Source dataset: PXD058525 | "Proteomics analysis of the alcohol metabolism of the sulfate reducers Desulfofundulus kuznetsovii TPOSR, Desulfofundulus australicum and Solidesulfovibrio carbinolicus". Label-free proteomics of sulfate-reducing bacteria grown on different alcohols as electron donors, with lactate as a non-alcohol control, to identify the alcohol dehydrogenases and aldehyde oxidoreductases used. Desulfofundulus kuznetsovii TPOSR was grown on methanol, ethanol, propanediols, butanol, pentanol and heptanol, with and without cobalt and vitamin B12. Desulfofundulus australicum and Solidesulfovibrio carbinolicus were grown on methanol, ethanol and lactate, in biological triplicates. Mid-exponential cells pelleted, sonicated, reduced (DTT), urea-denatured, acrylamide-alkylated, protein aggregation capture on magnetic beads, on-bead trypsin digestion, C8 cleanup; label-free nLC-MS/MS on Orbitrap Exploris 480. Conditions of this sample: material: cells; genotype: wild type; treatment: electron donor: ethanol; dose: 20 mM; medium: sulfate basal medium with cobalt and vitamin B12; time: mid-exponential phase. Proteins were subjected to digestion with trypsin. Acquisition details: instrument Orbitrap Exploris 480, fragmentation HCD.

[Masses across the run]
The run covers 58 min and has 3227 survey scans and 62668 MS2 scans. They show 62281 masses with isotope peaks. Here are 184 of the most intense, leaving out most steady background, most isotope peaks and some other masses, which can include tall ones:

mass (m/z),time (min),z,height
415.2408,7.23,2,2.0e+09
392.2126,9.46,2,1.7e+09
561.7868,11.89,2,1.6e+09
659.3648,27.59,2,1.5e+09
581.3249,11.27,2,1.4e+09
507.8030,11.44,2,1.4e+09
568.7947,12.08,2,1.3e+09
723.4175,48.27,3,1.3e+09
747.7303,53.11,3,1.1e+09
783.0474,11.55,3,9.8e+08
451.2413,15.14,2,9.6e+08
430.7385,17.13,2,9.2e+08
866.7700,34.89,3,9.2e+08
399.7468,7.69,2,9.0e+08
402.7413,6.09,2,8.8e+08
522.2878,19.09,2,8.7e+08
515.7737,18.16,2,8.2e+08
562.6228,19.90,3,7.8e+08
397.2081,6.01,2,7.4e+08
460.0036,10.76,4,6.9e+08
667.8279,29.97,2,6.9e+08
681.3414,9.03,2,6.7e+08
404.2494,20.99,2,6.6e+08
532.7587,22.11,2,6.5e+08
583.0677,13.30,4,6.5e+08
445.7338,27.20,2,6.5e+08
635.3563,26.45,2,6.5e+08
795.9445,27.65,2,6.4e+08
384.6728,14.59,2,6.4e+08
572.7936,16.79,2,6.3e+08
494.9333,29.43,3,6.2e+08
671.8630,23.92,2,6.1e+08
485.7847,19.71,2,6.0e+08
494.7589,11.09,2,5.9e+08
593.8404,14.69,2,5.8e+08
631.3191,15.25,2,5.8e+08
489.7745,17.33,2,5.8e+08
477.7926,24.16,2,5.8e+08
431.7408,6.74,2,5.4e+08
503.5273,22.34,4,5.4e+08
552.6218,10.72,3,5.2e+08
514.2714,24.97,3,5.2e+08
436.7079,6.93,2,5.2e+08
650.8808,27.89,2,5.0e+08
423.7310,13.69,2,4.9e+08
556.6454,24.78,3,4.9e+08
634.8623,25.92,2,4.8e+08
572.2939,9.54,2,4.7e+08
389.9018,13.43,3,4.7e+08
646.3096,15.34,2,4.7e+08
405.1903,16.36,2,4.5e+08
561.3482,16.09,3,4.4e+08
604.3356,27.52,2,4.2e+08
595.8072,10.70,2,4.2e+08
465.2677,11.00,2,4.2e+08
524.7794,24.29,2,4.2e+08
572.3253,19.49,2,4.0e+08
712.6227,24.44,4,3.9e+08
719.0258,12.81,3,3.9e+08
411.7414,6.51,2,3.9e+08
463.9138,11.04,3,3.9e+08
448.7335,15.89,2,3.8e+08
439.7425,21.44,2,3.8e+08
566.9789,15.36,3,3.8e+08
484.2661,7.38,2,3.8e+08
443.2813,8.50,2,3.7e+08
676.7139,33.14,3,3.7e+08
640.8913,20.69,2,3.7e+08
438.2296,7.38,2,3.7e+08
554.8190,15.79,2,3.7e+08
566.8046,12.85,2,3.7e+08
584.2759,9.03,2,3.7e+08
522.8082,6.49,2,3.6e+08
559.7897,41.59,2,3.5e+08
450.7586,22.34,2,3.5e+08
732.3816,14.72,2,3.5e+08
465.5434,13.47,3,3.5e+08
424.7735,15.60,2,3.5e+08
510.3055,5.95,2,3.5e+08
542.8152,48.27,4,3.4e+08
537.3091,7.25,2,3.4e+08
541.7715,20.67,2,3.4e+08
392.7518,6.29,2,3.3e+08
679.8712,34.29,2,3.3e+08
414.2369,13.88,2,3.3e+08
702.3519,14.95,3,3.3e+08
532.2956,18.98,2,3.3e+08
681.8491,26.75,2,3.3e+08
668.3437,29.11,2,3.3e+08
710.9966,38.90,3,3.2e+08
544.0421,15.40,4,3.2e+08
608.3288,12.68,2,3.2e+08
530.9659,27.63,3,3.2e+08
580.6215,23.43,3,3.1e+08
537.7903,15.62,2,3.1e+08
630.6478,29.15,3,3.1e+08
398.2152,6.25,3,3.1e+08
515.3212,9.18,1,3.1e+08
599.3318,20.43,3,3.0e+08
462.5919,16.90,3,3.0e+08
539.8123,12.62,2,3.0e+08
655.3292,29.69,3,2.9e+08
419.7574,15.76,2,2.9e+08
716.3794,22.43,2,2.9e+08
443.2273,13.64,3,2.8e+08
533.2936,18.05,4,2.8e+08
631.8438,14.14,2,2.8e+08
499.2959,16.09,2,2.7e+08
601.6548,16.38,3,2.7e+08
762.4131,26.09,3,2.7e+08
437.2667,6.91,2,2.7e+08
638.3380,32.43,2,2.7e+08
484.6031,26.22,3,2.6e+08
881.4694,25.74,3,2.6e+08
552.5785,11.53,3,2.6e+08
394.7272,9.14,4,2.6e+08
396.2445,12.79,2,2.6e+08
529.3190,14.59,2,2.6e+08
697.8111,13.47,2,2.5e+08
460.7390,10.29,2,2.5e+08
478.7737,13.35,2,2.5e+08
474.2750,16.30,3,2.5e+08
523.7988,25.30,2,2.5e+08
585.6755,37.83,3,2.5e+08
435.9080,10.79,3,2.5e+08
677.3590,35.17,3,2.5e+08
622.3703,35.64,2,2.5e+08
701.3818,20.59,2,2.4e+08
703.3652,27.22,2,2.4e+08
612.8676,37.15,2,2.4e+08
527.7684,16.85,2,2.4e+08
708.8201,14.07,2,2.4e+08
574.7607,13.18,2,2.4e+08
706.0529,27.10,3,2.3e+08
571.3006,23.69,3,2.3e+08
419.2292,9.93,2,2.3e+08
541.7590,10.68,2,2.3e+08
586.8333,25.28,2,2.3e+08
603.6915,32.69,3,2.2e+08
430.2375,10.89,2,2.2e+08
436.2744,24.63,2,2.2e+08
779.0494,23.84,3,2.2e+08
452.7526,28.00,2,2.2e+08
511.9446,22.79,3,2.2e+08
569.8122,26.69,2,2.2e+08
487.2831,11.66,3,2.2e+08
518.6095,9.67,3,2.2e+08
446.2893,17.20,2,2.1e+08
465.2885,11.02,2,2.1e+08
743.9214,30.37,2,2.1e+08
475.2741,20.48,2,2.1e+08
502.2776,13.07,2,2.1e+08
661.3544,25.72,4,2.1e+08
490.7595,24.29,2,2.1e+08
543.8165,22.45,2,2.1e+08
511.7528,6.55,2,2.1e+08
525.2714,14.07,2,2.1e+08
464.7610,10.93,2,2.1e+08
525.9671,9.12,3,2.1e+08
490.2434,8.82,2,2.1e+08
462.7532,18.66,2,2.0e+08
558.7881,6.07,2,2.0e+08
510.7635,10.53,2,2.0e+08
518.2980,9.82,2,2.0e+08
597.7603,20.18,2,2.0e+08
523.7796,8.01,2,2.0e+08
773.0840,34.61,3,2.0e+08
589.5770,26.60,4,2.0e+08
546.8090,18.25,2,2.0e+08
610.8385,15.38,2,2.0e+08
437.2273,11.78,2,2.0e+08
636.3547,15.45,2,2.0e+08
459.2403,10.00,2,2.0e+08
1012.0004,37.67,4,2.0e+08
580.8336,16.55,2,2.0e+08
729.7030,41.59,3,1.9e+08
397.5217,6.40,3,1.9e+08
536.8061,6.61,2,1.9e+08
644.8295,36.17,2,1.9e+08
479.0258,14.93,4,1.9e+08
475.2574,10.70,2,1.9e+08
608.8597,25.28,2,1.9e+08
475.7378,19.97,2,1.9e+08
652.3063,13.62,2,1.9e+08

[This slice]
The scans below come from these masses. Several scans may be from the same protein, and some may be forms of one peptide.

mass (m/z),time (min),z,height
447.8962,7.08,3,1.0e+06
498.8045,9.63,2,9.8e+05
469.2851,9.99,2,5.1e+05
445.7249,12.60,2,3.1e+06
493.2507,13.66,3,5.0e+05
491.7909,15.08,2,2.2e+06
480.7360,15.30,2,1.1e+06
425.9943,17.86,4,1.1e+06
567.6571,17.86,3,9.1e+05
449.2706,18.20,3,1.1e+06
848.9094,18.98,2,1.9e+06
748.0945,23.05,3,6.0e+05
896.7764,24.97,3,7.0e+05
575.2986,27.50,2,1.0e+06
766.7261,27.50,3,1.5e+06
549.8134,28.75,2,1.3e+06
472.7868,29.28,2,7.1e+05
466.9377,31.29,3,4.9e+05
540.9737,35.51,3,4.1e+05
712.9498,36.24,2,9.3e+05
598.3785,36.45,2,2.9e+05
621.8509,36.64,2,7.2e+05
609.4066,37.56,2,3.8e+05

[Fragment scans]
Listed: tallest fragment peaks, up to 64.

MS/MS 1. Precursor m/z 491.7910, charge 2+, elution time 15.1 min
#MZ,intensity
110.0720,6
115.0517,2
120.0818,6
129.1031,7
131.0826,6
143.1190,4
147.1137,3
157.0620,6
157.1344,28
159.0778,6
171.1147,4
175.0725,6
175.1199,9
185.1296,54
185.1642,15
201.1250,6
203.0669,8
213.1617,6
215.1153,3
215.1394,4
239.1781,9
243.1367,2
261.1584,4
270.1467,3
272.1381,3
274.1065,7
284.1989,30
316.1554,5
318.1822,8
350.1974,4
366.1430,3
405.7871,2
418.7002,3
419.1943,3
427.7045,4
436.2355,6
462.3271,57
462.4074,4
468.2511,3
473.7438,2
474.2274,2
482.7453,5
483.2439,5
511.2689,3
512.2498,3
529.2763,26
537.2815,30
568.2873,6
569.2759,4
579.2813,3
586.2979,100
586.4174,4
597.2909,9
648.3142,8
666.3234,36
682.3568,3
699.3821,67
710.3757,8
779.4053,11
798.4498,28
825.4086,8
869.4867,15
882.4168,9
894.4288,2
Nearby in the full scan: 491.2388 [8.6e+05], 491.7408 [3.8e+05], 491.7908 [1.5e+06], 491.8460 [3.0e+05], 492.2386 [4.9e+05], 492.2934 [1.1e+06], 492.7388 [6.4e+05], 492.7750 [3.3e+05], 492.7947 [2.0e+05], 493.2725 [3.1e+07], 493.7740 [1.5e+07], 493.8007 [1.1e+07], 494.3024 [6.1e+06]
Sequence: LAVLGPNGGGK (confidence 99%)
From: Metal ABC transporter ATP-binding protein (C3Y92_12425, A0A4P6HLV0, Solidesulfovibrio carbinolicus)
Matched peaks:
y1: 147.1137
y3: 261.1584
y4: 318.1822
y6: 529.2763
y7: 586.2979
y8: 699.3821
y8++: 350.1974
y9: 798.4498
y10: 869.4867
b2: 185.1296
b3: 284.1989
y1-H2O: 129.1031
y6-NH3: 512.2498
y7-NH3: 569.2759
y8-NH3: 682.3568
a2: 157.1344
int GG: 115.0517
int AV-CO: 143.1190
int AV: 171.1147
int VL-CO: 185.1642
int VL: 213.1617
Likely interfering peptide: SDIETFNR/2 at m/z 491.24, with y1 175.1199, b2 203.0669, y3 436.2355, y4 537.2815, y5 666.3234, y6 779.4053

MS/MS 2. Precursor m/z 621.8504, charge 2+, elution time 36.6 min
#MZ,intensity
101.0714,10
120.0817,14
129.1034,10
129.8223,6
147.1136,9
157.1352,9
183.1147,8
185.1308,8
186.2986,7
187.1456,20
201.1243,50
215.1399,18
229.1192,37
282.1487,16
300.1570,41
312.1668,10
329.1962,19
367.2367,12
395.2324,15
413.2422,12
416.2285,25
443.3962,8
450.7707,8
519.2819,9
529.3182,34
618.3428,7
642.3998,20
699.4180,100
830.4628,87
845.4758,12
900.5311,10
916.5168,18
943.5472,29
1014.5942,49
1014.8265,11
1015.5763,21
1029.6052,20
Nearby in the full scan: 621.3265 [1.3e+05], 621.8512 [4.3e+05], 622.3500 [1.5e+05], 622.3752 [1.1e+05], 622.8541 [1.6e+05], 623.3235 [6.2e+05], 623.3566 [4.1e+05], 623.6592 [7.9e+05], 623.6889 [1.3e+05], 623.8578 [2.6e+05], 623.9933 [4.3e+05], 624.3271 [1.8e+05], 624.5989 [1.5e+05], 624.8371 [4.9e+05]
Sequence: EVALMGLLSPGR (confidence 99%)
From: Metal ABC transporter ATP-binding protein (C3Y92_12425, A0A4P6HLV0, Solidesulfovibrio carbinolicus)
Matched peaks:
y3: 329.1962
y4: 416.2285
y5: 529.3182
y6: 642.3998
y7: 699.4180
y8: 830.4628
y9: 943.5472
y10: 1014.5942
b2: 229.1192
b3: 300.1570
b4: 413.2422
y3-NH3: 312.1668
b3-H2O: 282.1487
b4-H2O: 395.2324
a2: 201.1243
int AL-CO: 157.1352
int AL: 185.1308
Likely interfering peptide: TLLANLVEGVSK/2 at m/z 622.37, with y1 147.1136, b2 215.1399, y5 519.2819, y8 845.4758, y9 916.5168, y10 1029.6052

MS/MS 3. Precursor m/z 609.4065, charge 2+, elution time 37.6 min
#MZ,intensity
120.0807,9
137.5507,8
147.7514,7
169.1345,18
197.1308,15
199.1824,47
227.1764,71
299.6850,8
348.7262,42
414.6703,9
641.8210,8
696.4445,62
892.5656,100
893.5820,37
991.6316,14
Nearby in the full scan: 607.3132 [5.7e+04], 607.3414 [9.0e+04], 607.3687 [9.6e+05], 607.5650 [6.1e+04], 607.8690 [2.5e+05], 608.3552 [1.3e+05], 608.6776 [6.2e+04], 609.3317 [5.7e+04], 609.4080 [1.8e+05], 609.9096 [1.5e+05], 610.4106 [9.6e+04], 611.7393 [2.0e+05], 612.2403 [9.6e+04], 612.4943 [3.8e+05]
Sequence: LIVPVPLLTPR (confidence 90%)
From: DUF2867 domain-containing protein (C3Y92_16105, A0A4P6HR32, Solidesulfovibrio carbinolicus)
Matched peaks:
y6: 696.4445
y6++: 348.7262
y8: 892.5656
y9: 991.6316
b2: 227.1764
a2: 199.1824
int VP-CO: 169.1345
int VP: 197.1308

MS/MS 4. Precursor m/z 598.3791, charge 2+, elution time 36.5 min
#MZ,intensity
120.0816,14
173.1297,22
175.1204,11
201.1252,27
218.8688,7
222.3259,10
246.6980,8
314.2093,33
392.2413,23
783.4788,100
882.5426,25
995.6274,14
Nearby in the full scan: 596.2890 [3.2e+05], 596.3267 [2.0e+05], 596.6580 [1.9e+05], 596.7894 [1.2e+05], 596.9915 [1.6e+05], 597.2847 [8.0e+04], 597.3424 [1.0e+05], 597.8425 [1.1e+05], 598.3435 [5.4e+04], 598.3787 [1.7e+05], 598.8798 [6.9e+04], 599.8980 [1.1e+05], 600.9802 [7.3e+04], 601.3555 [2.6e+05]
Sequence: SLIVPLVEGLR (confidence 90%)
From: DUF2867 domain-containing protein (C3Y92_16105, A0A4P6HR32, Solidesulfovibrio carbinolicus)
Matched peaks:
y1: 175.1204
y7: 783.4788
y7++: 392.2413
y8: 882.5426
y9: 995.6274
b2: 201.1252
b3: 314.2093
a2: 173.1297

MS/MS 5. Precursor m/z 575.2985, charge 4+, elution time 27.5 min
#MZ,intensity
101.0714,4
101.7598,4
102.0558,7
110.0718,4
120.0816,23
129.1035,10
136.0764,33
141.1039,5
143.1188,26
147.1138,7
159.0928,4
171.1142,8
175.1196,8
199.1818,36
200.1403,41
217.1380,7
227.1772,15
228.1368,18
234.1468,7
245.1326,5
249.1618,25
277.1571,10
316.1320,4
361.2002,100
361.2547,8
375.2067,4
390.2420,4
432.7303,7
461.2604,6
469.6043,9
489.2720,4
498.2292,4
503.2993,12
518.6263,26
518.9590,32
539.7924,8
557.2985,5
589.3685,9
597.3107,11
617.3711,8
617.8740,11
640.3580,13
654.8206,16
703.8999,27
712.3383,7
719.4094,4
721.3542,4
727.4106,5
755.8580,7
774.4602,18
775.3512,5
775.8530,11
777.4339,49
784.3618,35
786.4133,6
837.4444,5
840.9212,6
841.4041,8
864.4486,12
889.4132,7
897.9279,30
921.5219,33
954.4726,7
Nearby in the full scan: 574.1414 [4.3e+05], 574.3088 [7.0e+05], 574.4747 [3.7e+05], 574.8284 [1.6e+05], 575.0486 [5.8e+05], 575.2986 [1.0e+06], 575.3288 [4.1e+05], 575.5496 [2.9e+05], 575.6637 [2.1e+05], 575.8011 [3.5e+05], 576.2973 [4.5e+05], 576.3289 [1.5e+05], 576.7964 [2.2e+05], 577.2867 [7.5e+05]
Sequence: IIYLGGLGSDDDTLSHHLQSR isolated at M+1 (confidence 99%)
From: DUF2867 domain-containing protein (C3Y92_16105, A0A4P6HR32, Solidesulfovibrio carbinolicus)
Matched peaks:
y1: 175.1196
y4: 503.2993
y5: 640.3580
y7: 864.4486
y7++: 432.7303
y8++: 489.2720
y9++: 539.7924
y10++: 597.3107
y11++: 654.8206
y12++: 712.3383
y13++: 755.8580
y14++: 784.3618
y15++: 840.9212
b2: 227.1772
b3: 390.2420
b6: 617.3711
b17++: 897.9279
b18++: 954.4726
y14-H2O++: 775.3512
y14-NH3++: 775.8530
y17-NH3++: 889.4132
a2: 199.1818
int LGG: 228.1368
imm. Q: 101.0714
imm. H: 110.0718
imm. Y: 136.0764

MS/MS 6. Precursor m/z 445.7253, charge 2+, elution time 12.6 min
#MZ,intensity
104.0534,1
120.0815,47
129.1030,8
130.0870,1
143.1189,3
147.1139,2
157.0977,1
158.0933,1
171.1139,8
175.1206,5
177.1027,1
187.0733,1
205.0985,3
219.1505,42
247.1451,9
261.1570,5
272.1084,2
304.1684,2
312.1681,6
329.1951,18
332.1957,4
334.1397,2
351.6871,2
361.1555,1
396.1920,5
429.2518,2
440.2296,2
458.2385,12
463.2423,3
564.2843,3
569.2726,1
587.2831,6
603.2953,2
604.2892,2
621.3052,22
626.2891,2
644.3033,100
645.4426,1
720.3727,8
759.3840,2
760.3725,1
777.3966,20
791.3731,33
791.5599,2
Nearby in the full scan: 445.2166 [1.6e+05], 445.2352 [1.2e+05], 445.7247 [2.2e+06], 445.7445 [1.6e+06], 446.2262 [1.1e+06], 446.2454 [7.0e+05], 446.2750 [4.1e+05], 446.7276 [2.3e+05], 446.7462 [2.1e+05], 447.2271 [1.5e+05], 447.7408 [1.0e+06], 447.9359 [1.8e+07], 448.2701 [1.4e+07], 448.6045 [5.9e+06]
Sequence: VFGEEPGR (confidence 99%)
From: Metal ABC transporter ATP-binding protein (C3Y92_12425, A0A4P6HLV0, Solidesulfovibrio carbinolicus)
Matched peaks:
y1: 175.1206
y3: 329.1951
y4: 458.2385
y5: 587.2831
y6: 644.3033
y7: 791.3731
y7++: 396.1920
b2: 247.1451
b3: 304.1684
y1-NH3: 158.0933
y3-NH3: 312.1681
y4-H2O: 440.2296
y5-H2O: 569.2726
y6-H2O: 626.2891
a2: 219.1505
int FG-CO: 177.1027
int GE: 187.0733
int FG: 205.0985
int FGE: 334.1397
imm. F: 120.0815
Likely interfering peptide: LGVGTMANK/2 at m/z 445.74, with y1 147.1139, b2 171.1139, y2 261.1570, y3 332.1957, y5 564.2843, y6 621.3052, y7 720.3727, y8 777.3966

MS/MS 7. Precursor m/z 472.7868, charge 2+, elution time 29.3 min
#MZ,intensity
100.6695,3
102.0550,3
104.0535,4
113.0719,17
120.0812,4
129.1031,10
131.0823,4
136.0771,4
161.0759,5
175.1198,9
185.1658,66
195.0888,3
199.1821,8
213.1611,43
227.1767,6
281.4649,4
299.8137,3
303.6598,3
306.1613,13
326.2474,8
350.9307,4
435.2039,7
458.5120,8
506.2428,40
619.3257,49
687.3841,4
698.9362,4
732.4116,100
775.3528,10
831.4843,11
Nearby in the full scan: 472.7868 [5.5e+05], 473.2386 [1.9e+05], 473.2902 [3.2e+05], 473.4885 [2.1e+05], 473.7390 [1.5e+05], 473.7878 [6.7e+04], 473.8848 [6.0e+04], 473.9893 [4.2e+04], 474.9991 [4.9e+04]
Sequence: LVLLAEMR (confidence 99%)
From: DUF2867 domain-containing protein (C3Y92_16105, A0A4P6HR32, Solidesulfovibrio carbinolicus)
Matched peaks:
y1: 175.1198
y2: 306.1613
y3: 435.2039
y4: 506.2428
y5: 619.3257
y6: 732.4116
y7: 831.4843
b2: 213.1611
b3: 326.2474
a2: 185.1658
int LL-CO: 199.1821
int LL: 227.1767
imm. E: 102.0550
imm. M: 104.0535

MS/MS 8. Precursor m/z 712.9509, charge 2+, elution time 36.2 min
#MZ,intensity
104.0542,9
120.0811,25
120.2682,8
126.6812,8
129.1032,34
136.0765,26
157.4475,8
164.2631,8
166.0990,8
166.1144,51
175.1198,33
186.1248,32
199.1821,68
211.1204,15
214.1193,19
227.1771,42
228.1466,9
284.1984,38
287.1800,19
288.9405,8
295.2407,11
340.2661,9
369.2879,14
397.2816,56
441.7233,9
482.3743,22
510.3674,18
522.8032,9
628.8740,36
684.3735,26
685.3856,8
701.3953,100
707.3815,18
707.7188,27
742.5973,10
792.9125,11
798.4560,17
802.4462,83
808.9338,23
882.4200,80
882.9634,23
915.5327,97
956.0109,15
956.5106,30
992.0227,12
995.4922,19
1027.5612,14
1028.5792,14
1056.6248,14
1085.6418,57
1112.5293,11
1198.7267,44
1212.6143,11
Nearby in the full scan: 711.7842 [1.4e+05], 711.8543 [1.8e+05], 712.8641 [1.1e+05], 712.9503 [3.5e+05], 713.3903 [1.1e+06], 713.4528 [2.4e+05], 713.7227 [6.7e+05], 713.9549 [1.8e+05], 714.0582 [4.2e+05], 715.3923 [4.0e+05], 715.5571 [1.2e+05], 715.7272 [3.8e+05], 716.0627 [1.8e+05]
Sequence: LILGILTPSAGTIR (confidence 99%)
From: Metal ABC transporter ATP-binding protein (C3Y92_12425, A0A4P6HLV0, Solidesulfovibrio carbinolicus)
Matched peaks:
y1: 175.1198
y7: 701.3953
y8: 802.4462
y9: 915.5327
y11: 1085.6418
y12: 1198.7267
b2: 227.1771
b3: 340.2661
b4: 397.2816
b5: 510.3674
y7-NH3: 684.3735
a2: 199.1821
a4: 369.2879
a5: 482.3743
int ILG: 284.1984

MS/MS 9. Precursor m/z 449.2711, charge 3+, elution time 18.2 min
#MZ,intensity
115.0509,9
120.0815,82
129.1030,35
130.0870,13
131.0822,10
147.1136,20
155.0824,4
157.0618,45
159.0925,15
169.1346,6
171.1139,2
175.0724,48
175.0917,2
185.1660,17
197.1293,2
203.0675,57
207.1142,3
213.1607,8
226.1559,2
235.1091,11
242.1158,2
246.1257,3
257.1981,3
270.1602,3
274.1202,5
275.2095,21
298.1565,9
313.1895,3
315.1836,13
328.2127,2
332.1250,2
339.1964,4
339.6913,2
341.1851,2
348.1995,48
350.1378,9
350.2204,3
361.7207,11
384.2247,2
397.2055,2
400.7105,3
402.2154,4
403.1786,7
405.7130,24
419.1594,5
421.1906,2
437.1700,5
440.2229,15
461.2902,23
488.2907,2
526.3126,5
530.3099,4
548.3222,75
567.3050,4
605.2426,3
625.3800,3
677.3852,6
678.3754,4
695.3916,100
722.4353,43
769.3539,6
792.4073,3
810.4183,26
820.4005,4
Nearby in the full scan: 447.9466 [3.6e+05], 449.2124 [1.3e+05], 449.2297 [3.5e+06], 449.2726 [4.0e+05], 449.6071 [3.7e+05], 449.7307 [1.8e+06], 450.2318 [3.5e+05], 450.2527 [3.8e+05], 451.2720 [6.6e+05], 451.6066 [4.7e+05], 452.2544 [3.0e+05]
Sequence: VLASGPVPVTHLR (confidence 90%)
From: DUF2867 domain-containing protein (C3Y92_16105, A0A4P6HR32, Solidesulfovibrio carbinolicus)
Matched peaks:
y4: 526.3126
y5: 625.3800
y6: 722.4353
y6++: 361.7207
y9++: 488.2907
b2: 213.1607
a2: 185.1660

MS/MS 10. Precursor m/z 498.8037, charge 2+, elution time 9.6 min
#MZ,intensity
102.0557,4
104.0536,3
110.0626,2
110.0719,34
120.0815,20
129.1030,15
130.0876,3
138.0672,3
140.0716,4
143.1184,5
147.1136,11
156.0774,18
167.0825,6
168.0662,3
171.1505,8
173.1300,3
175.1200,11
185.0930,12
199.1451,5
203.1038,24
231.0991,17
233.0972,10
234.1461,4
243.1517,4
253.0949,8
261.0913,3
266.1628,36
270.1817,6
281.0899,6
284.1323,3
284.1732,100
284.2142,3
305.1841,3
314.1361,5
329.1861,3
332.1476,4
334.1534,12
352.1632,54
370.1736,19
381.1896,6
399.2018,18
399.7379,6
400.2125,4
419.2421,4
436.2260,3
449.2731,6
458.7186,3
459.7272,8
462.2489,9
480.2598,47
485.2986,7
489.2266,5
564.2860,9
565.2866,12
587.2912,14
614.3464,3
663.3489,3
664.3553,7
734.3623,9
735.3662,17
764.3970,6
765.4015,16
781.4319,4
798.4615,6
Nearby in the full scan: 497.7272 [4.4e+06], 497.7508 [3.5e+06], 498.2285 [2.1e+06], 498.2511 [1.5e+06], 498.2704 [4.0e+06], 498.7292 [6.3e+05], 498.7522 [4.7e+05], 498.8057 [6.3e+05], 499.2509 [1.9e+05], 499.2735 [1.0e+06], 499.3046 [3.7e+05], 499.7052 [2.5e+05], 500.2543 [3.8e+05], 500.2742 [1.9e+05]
Sequence: VVALEPGRR (confidence 90%)
From: DUF2867 domain-containing protein (C3Y92_16105, A0A4P6HR32, Solidesulfovibrio carbinolicus)
Matched peaks:
y1: 175.1200
y4: 485.2986
y4++: 243.1517
y5: 614.3464
y7: 798.4615
y7++: 399.7379
y8++: 449.2731
b2: 199.1451
b3: 270.1817
y7-NH3: 781.4319
a2: 171.1505
imm. E: 102.0557
Likely interfering peptide: TETVGAMASK/2 at m/z 497.75, with y1 147.1136, b2 231.0991, y2 234.1461, y3 305.1841, b3 332.1476, y4 436.2260, y6 564.2860, y7 663.3489, y8 764.3970

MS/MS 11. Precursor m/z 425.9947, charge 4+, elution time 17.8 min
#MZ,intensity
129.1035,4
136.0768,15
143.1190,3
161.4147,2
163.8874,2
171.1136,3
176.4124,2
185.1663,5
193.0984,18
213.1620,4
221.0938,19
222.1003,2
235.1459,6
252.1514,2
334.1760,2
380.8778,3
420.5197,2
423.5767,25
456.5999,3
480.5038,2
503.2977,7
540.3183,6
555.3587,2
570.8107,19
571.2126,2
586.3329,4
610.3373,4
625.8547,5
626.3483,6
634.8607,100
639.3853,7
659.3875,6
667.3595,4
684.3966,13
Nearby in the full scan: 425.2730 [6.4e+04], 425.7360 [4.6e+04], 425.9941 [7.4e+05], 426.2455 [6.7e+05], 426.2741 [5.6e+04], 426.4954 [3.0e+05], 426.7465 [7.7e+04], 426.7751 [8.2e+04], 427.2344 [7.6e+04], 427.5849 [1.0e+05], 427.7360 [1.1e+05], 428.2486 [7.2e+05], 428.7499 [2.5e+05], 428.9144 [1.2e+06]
Sequence: IGYVPQRLDGVAERK (confidence 90%)
From: Metal ABC transporter ATP-binding protein (C3Y92_12425, A0A4P6HLV0, Solidesulfovibrio carbinolicus)
Matched peaks:
y4: 503.2977
y4++: 252.1514
y6: 659.3875
y10++: 586.3329
y11++: 634.8607
y11+++: 423.5767
y12++: 684.3966
y12+++: 456.5999
b2: 171.1136
b3: 334.1760
y1-H2O: 129.1035
y11-H2O++: 625.8547
b12-H2O++: 626.3483
a2: 143.1190
int GY-CO: 193.0984
int GY: 221.0938
int PQRLD: 610.3373
int PQRLDG: 667.3595
imm. Y: 136.0768

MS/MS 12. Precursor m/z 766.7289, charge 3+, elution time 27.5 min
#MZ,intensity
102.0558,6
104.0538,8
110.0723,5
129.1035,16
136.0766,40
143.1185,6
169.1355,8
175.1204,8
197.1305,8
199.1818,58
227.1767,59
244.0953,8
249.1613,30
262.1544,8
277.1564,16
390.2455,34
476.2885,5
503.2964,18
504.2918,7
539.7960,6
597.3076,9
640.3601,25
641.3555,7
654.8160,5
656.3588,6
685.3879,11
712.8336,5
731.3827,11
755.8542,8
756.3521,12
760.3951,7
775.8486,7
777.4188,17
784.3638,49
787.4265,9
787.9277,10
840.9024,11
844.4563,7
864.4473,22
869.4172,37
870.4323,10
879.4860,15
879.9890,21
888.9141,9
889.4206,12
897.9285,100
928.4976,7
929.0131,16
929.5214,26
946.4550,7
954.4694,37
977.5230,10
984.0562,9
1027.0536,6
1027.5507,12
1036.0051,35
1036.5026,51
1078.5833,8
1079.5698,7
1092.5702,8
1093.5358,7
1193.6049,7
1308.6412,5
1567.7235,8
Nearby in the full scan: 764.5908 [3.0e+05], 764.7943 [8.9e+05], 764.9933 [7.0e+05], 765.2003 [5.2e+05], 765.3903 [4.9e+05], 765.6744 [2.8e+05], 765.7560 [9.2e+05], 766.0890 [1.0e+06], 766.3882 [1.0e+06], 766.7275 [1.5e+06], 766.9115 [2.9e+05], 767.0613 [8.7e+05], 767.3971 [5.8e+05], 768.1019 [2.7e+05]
Sequence: IIYLGGLGSDDDTLSHHLQSR isolated at M+1 (confidence 99%)
From: DUF2867 domain-containing protein (C3Y92_16105, A0A4P6HR32, Solidesulfovibrio carbinolicus)
Matched peaks:
y1: 175.1204
y2: 262.1544
y4: 503.2964
y5: 640.3601
y6: 777.4188
y7: 864.4473
y8: 977.5230
y9: 1078.5833
y9++: 539.7960
y10: 1193.6049
y10++: 597.3076
y11: 1308.6412
y11++: 654.8160
y13++: 755.8542
y14: 1567.7235
y14++: 784.3638
y15++: 840.9024
y16++: 869.4172
y19++: 1036.0051
b2: 227.1767
b3: 390.2455
y14-NH3++: 775.8486
y17-H2O++: 888.9141
y17-NH3++: 889.4206
a2: 199.1818
precursor-H2O+++: 760.3951
int IY-CO: 249.1613
int IY: 277.1564
imm. H: 110.0723
imm. Y: 136.0766
y13++ M+1: 756.3521
y19++ M+1: 1036.5026

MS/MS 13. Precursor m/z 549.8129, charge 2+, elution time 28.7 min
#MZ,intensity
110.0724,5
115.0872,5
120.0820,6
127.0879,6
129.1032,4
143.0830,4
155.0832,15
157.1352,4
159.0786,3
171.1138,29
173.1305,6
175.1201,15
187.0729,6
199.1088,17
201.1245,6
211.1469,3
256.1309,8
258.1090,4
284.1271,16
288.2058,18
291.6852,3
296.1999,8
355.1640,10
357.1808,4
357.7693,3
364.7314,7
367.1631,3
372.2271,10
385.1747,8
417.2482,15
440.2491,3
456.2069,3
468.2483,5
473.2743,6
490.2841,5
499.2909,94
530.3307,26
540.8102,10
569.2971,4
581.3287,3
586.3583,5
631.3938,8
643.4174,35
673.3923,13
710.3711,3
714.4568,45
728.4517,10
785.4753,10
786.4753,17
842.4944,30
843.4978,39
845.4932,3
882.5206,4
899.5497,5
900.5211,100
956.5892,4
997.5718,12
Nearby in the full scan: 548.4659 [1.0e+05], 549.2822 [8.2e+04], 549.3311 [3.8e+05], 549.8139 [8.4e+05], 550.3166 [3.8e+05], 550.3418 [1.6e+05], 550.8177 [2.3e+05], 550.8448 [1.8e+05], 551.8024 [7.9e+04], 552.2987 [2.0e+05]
Sequence: TPGEALLELR (confidence 99%)
From: DUF2867 domain-containing protein (C3Y92_16105, A0A4P6HR32, Solidesulfovibrio carbinolicus)
Matched peaks:
y1: 175.1201
y2: 288.2058
y3: 417.2482
y4: 530.3307
y5: 643.4174
y6: 714.4568
y7: 843.4978
y8: 900.5211
y9: 997.5718
y9++: 499.2909
b2: 199.1088
b3: 256.1309
b4: 385.1747
b5: 456.2069
b6: 569.2971
y9-H2O++: 490.2841
b4-H2O: 367.1631
a2: 171.1138
a4: 357.1808
precursor-H2O++: 540.8102
int PG-CO: 127.0879
int PG: 155.0832
int GE-CO: 159.0786
int GE: 187.0729
int GEA: 258.1090
int PGE: 284.1271
int PGEA: 355.1640
int PGEAL: 468.2483

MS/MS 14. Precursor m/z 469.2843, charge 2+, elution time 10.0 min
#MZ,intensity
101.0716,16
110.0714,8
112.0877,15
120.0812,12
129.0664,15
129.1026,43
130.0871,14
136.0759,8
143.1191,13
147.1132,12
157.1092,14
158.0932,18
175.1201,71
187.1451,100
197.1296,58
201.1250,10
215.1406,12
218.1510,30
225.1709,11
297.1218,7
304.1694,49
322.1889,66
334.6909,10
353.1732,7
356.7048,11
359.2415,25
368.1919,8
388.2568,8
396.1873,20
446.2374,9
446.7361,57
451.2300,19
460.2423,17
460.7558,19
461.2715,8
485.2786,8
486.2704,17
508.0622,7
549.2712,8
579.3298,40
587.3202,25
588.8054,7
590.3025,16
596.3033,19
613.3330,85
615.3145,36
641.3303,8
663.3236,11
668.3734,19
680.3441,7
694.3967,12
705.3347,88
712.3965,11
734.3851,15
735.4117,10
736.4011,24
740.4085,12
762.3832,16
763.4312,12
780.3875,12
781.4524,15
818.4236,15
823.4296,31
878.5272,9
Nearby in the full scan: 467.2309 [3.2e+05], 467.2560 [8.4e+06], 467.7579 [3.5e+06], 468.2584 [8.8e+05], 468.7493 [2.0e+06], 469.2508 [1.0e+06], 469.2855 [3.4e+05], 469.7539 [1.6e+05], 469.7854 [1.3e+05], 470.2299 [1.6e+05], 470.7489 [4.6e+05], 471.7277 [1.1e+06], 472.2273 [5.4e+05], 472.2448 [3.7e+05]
Sequence: RIPPDLAR (confidence 55%)
From: Metal ABC transporter ATP-binding protein (C3Y92_12425, A0A4P6HLV0, Solidesulfovibrio carbinolicus), if the peptide is right
Matched peaks:
y1: 175.1201
y3: 359.2415
y6: 668.3734
y6++: 334.6909
y7: 781.4524
b5: 579.3298
b7: 763.4312
y1-H2O: 157.1092
y1-NH3: 158.0932
imm. R-NH3: 112.0877
Likely interfering peptide: TIDREFR/2 at m/z 468.75, with b2 215.1406, y2 322.1889, y3 451.2300, b4 486.2704, b5 615.3145, b6 762.3832

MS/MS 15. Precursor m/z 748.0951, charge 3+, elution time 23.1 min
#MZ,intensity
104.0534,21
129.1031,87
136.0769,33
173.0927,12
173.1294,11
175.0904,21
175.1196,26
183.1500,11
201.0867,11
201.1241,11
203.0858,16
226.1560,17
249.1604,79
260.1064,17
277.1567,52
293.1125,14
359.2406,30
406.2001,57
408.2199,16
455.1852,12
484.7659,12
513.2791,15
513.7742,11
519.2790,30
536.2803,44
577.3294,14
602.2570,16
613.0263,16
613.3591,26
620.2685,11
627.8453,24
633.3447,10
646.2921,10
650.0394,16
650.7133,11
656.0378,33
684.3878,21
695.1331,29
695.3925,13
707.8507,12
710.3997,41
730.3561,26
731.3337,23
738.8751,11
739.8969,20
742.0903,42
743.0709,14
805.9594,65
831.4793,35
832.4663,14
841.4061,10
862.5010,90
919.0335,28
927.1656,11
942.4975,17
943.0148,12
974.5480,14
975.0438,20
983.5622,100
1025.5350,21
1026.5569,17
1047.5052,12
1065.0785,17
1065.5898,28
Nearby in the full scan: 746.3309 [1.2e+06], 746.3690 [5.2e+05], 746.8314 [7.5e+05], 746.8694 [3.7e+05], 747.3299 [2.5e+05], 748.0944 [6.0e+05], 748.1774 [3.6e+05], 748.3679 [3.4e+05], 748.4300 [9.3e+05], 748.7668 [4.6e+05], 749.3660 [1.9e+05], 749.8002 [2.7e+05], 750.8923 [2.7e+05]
Sequence: unassigned

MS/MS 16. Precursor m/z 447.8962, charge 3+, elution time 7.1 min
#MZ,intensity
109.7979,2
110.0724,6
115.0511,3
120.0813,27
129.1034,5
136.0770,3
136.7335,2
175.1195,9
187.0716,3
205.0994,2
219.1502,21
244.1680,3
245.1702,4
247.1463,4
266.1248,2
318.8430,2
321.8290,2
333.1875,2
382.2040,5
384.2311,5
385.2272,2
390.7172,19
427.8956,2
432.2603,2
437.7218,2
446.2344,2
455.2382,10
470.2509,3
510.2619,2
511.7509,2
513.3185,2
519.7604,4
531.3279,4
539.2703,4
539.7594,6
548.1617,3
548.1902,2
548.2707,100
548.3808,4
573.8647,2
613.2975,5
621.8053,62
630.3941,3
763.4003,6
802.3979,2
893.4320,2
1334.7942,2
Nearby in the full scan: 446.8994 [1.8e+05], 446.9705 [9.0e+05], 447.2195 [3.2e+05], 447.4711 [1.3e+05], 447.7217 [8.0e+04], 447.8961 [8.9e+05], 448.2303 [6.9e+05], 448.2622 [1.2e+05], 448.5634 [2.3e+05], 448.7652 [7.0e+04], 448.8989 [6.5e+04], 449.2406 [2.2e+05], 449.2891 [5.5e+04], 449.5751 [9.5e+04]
Against scan 6, the neutral mass is about 451.23 Da heavier. The peaks in common include scan 6's b2 and y1. Moved by the same mass, divided by the ion's charge: that scan's y7++ to 621.8053 (y11++ here).
Sequence: VFGEEPGRHSAR (confidence 99%)
From: Metal ABC transporter ATP-binding protein (C3Y92_12425, A0A4P6HLV0, Solidesulfovibrio carbinolicus)
Matched peaks:
y1: 175.1195
y3: 333.1875
y4: 470.2509
y7++: 390.7172
y8++: 455.2382
y9++: 519.7604
y10++: 548.2707
y11++: 621.8053
b2: 247.1463
y7-NH3: 763.4003
y7-NH3++: 382.2040
y8-H2O++: 446.2344
y10-H2O++: 539.2703
y11-NH3++: 613.2975
b10-H2O++: 539.7594
a2: 219.1502
int GE: 187.0716
int FG: 205.0994
imm. H: 110.0724
imm. F: 120.0813

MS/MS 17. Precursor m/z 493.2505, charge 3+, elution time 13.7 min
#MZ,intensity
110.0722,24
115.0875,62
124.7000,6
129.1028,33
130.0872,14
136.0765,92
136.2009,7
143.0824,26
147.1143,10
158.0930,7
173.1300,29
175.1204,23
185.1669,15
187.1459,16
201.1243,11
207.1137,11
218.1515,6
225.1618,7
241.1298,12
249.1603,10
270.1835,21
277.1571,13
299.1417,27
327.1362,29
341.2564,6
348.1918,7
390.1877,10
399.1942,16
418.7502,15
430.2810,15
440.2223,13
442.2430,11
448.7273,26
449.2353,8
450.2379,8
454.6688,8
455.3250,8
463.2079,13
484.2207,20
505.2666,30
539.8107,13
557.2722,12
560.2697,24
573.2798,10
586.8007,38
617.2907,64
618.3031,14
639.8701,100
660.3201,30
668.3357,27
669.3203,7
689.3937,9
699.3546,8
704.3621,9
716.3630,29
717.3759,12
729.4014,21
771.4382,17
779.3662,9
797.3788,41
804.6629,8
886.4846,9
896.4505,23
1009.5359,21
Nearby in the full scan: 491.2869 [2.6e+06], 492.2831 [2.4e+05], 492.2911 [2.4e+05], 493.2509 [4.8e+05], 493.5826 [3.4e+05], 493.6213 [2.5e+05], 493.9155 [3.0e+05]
Sequence: AAYYLVHSMHSAK (confidence 99%)
From: DUF2867 domain-containing protein (C3Y92_16105, A0A4P6HR32, Solidesulfovibrio carbinolicus)
Matched peaks:
y1: 147.1143
y2: 218.1515
y4: 442.2430
y5: 573.2798
y6: 660.3201
y7: 797.3788
y7++: 399.1942
y8: 896.4505
y8++: 448.7273
y9: 1009.5359
y9++: 505.2666
y10++: 586.8007
y11++: 668.3357
b2: 143.0824
y1-H2O: 129.1028
y1-NH3: 130.0872
y2-NH3: 201.1243
y7-H2O: 779.3662
y7-H2O++: 390.1877
a2: 115.0875
int YL-CO: 249.1603
int YL: 277.1571
int YY-CO: 299.1417
int YY: 327.1362
int YYL: 440.2223
imm. H: 110.0722
imm. Y: 136.0765

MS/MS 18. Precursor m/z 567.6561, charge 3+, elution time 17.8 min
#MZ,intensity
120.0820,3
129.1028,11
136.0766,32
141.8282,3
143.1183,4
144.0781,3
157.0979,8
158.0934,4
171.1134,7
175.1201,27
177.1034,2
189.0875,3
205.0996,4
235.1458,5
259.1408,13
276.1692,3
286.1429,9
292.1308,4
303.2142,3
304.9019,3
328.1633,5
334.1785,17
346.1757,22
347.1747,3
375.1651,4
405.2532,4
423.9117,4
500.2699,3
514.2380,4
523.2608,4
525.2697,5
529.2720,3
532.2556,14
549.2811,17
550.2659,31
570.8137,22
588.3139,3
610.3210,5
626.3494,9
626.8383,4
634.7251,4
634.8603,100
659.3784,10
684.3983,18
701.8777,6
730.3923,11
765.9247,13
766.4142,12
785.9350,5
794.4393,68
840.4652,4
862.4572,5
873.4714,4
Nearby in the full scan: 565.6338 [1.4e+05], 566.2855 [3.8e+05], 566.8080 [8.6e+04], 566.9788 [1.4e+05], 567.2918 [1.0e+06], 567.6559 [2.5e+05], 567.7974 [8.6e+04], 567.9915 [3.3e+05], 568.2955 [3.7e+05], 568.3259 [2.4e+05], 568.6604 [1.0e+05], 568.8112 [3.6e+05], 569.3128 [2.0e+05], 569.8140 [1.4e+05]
The same neutral mass as scan 11, in a different charge state and at about the same time. The peaks in common include scan 11's b2, b3, y6, y11++ and y12++.
Sequence: IGYVPQRLDGVAERK (confidence 90%)
From: Metal ABC transporter ATP-binding protein (C3Y92_12425, A0A4P6HLV0, Solidesulfovibrio carbinolicus)
Matched peaks:
y2: 303.2142
y6: 659.3784
y11++: 634.8603
y12++: 684.3983
y13++: 765.9247
y14++: 794.4393
b2: 171.1134
b3: 334.1785
y1-H2O: 129.1028
y14-NH3++: 785.9350
b12-H2O++: 626.3494
b12-NH3++: 626.8383
a2: 143.1183
int GV: 157.0979
int LDG: 286.1429
imm. Y: 136.0766

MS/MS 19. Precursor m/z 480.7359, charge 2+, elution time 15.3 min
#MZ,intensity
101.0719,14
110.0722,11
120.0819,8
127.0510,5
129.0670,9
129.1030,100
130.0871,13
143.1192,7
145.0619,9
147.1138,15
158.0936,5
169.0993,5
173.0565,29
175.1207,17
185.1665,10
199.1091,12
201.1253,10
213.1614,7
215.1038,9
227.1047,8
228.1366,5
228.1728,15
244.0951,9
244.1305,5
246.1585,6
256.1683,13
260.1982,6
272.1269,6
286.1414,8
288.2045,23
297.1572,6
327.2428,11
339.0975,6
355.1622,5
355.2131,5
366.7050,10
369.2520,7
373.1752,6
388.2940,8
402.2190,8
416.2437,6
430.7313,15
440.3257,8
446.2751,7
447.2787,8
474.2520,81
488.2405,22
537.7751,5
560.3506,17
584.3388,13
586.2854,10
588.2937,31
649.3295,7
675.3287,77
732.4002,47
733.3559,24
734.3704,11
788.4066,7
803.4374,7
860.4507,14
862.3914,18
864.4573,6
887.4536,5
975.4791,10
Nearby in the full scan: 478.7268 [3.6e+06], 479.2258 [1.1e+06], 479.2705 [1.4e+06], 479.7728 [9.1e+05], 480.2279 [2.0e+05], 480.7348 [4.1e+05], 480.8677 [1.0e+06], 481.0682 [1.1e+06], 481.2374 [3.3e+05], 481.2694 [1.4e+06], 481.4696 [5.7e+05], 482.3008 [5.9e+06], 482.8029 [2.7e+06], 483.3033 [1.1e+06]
Sequence: GDLSNPMAR (confidence 99%)
From: Tetratricopeptide repeat protein (C3Y92_18750, A0A4P6HR07, Solidesulfovibrio carbinolicus)
Matched peaks:
y1: 175.1207
y2: 246.1585
y4: 474.2520
y5: 588.2937
y6: 675.3287
y7: 788.4066
b2: 173.0565
b3: 286.1414
b4: 373.1752
y1-NH3: 158.0936
b4-H2O: 355.1622
a2: 145.0619

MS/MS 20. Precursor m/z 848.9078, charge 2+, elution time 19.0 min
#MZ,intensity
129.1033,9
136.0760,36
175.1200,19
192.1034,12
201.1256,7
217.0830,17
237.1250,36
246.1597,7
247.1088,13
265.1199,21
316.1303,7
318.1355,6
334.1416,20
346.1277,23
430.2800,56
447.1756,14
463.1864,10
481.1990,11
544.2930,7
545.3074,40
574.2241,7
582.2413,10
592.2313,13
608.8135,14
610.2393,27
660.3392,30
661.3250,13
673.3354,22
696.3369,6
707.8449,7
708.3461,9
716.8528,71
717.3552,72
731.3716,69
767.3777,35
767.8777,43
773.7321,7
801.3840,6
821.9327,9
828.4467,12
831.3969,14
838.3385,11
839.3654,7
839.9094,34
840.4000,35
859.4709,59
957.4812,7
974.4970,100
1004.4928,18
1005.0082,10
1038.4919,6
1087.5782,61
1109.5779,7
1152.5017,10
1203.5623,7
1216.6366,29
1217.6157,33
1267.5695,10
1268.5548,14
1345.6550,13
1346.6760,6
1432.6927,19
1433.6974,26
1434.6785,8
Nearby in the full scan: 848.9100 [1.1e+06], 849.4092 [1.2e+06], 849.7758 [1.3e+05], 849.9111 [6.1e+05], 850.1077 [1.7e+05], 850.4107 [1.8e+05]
Sequence: YTSEEIDKADDALAR (confidence 99%)
From: Metal ABC transporter ATP-binding protein (C3Y92_12425, A0A4P6HLV0, Solidesulfovibrio carbinolicus)
Matched peaks:
y1: 175.1200
y2: 246.1597
y4: 430.2800
y5: 545.3074
y6: 660.3392
y7: 731.3716
y8: 859.4709
y9: 974.4970
y10: 1087.5782
y10++: 544.2930
y11: 1216.6366
y11++: 608.8135
y12: 1345.6550
y12++: 673.3354
y13: 1432.6927
y13++: 716.8528
y14++: 767.3777
b2: 265.1199
b4: 481.1990
b5: 610.2393
b7: 838.3385
b10: 1152.5017
y9-NH3: 957.4812
y13-H2O++: 707.8449
y13-NH3++: 708.3461
b2-H2O: 247.1088
b3-H2O: 334.1416
b4-H2O: 463.1864
b5-H2O: 592.2313
a2: 237.1250
a5: 582.2413
precursor-H2O++: 839.9094
precursor-NH3++: 840.4000
int SE: 217.0830
int SEE: 346.1277
int TSEE: 447.1756
imm. Y: 136.0760
y13++ M+1: 717.3552
y14++ M+1: 767.8777
y13 M+1: 1433.6974

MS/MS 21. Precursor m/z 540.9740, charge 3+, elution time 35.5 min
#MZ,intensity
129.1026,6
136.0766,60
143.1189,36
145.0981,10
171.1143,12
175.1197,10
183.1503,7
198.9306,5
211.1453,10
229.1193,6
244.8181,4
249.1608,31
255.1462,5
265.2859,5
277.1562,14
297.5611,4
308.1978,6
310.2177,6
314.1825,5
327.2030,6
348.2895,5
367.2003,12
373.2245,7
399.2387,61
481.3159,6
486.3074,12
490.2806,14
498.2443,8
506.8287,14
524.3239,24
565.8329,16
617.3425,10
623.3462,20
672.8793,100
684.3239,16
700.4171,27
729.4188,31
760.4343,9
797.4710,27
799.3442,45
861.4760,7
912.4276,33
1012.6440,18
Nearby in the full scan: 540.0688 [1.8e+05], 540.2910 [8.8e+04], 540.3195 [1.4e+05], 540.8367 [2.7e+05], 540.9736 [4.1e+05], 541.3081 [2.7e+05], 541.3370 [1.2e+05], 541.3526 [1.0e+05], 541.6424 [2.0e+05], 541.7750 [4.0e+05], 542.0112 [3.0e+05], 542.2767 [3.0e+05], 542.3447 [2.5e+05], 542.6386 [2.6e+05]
Sequence: YLVDRLPFMITPR (confidence 99%)
From: DUF2867 domain-containing protein (C3Y92_16105, A0A4P6HR32, Solidesulfovibrio carbinolicus)
Matched peaks:
y1: 175.1197
y3: 373.2245
y4: 486.3074
y5: 617.3425
y7: 861.4760
y9++: 565.8329
y10++: 623.3462
y11++: 672.8793
y12++: 729.4188
b2: 277.1562
b6: 760.4343
y2-NH3: 255.1462
a2: 249.1608
int LP-CO: 183.1503
int LP: 211.1453
imm. Y: 136.0766

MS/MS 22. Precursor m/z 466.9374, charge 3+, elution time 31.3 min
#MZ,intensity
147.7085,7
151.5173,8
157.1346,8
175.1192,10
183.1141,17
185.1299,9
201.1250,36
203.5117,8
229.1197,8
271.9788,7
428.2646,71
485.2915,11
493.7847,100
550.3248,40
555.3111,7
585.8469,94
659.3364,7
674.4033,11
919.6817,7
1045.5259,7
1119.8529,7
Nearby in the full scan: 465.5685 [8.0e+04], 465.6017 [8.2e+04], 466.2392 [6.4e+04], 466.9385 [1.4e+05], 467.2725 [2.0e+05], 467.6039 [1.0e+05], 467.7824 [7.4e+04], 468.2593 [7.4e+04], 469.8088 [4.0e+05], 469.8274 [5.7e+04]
Sequence: EVALMGLLSPGRR (confidence 99%)
From: Metal ABC transporter ATP-binding protein (C3Y92_12425, A0A4P6HLV0, Solidesulfovibrio carbinolicus)
Matched peaks:
y1: 175.1192
y4: 485.2915
y8++: 428.2646
y9++: 493.7847
y10++: 550.3248
y11++: 585.8469
b2: 229.1197
a2: 201.1250
int AL-CO: 157.1346
int AL: 185.1299

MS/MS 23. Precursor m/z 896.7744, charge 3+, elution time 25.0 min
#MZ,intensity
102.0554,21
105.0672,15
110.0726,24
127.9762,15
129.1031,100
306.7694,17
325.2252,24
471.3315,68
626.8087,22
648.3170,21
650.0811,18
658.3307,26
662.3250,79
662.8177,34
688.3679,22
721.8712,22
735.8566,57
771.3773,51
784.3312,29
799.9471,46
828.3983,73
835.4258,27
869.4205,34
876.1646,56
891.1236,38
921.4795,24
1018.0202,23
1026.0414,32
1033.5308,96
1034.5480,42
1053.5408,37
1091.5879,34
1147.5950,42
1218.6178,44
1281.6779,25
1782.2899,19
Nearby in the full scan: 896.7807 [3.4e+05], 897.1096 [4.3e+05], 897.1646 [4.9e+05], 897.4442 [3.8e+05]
Sequence: REDEKHVTEQAFANPTFVEDVAR (confidence 90%)
From: GTP cyclohydrolase FolE2 (folE2, A0A4V0YRD8, Solidesulfovibrio carbinolicus)
Matched peaks:
y6: 688.3679
y7: 835.4258
y9: 1033.5308
y10: 1147.5950
y11: 1218.6178
b5: 658.3307
b10++: 626.8087
b11++: 662.3250
b12++: 735.8566
b13++: 771.3773
b14++: 828.3983
imm. E: 102.0554
imm. H: 110.0726

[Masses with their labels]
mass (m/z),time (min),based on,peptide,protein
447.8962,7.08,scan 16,VFGEEPGRHSAR,Metal ABC transporter ATP-binding protein (A0A4P6HLV0)
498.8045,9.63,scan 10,VVALEPGRR,DUF2867 domain-containing protein (A0A4P6HR32)
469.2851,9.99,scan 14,RIPPDLAR (uncertain),"Metal ABC transporter ATP-binding protein (A0A4P6HLV0), if the peptide is right"
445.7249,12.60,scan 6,VFGEEPGR,Metal ABC transporter ATP-binding protein (A0A4P6HLV0)
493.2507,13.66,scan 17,AAYYLVHSMHSAK,DUF2867 domain-containing protein (A0A4P6HR32)
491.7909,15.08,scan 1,LAVLGPNGGGK,Metal ABC transporter ATP-binding protein (A0A4P6HLV0)
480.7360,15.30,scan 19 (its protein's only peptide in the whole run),GDLSNPMAR,Tetratricopeptide repeat protein (A0A4P6HR07) (rests on one peptide)
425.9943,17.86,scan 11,IGYVPQRLDGVAERK,Metal ABC transporter ATP-binding protein (A0A4P6HLV0)
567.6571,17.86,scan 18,IGYVPQRLDGVAERK,Metal ABC transporter ATP-binding protein (A0A4P6HLV0)
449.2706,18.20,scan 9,VLASGPVPVTHLR,DUF2867 domain-containing protein (A0A4P6HR32)
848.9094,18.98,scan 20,YTSEEIDKADDALAR,Metal ABC transporter ATP-binding protein (A0A4P6HLV0)
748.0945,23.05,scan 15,not assigned,-
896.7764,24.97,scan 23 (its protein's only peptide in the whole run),REDEKHVTEQAFANPTFVEDVAR,folE2 (rests on one peptide)
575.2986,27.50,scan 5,IIYLGGLGSDDDTLSHHLQSR isolated at M+1,DUF2867 domain-containing protein (A0A4P6HR32)
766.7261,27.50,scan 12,IIYLGGLGSDDDTLSHHLQSR isolated at M+1,DUF2867 domain-containing protein (A0A4P6HR32)
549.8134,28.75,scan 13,TPGEALLELR,DUF2867 domain-containing protein (A0A4P6HR32)
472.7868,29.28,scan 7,LVLLAEMR,DUF2867 domain-containing protein (A0A4P6HR32)
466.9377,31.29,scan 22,EVALMGLLSPGRR,Metal ABC transporter ATP-binding protein (A0A4P6HLV0)
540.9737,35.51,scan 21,YLVDRLPFMITPR,DUF2867 domain-containing protein (A0A4P6HR32)
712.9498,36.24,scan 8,LILGILTPSAGTIR,Metal ABC transporter ATP-binding protein (A0A4P6HLV0)
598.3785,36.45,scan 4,SLIVPLVEGLR,DUF2867 domain-containing protein (A0A4P6HR32)
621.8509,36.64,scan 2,EVALMGLLSPGR,Metal ABC transporter ATP-binding protein (A0A4P6HLV0)
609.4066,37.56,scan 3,LIVPVPLLTPR,DUF2867 domain-containing protein (A0A4P6HR32)

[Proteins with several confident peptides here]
- Scans 1, 2, 6, 8, 11, 16, 18, 20 and 22: 8 peptides of Metal ABC transporter ATP-binding protein (C3Y92_12425, A0A4P6HLV0, Solidesulfovibrio carbinolicus). These scans cover residues 34-44, 50-90, 98-110 and 114-128 of its 263 residues. Scan 14 may belong here too.
- Scans 3, 4, 5, 7, 9, 10, 12, 13, 17 and 21: 9 peptides of DUF2867 domain-containing protein (C3Y92_16105, A0A4P6HR32, Solidesulfovibrio carbinolicus). These scans cover residues 73-85, 111-131, 137-149, 166-178, 237-247, 262-272 and 409-435 of its 510 residues.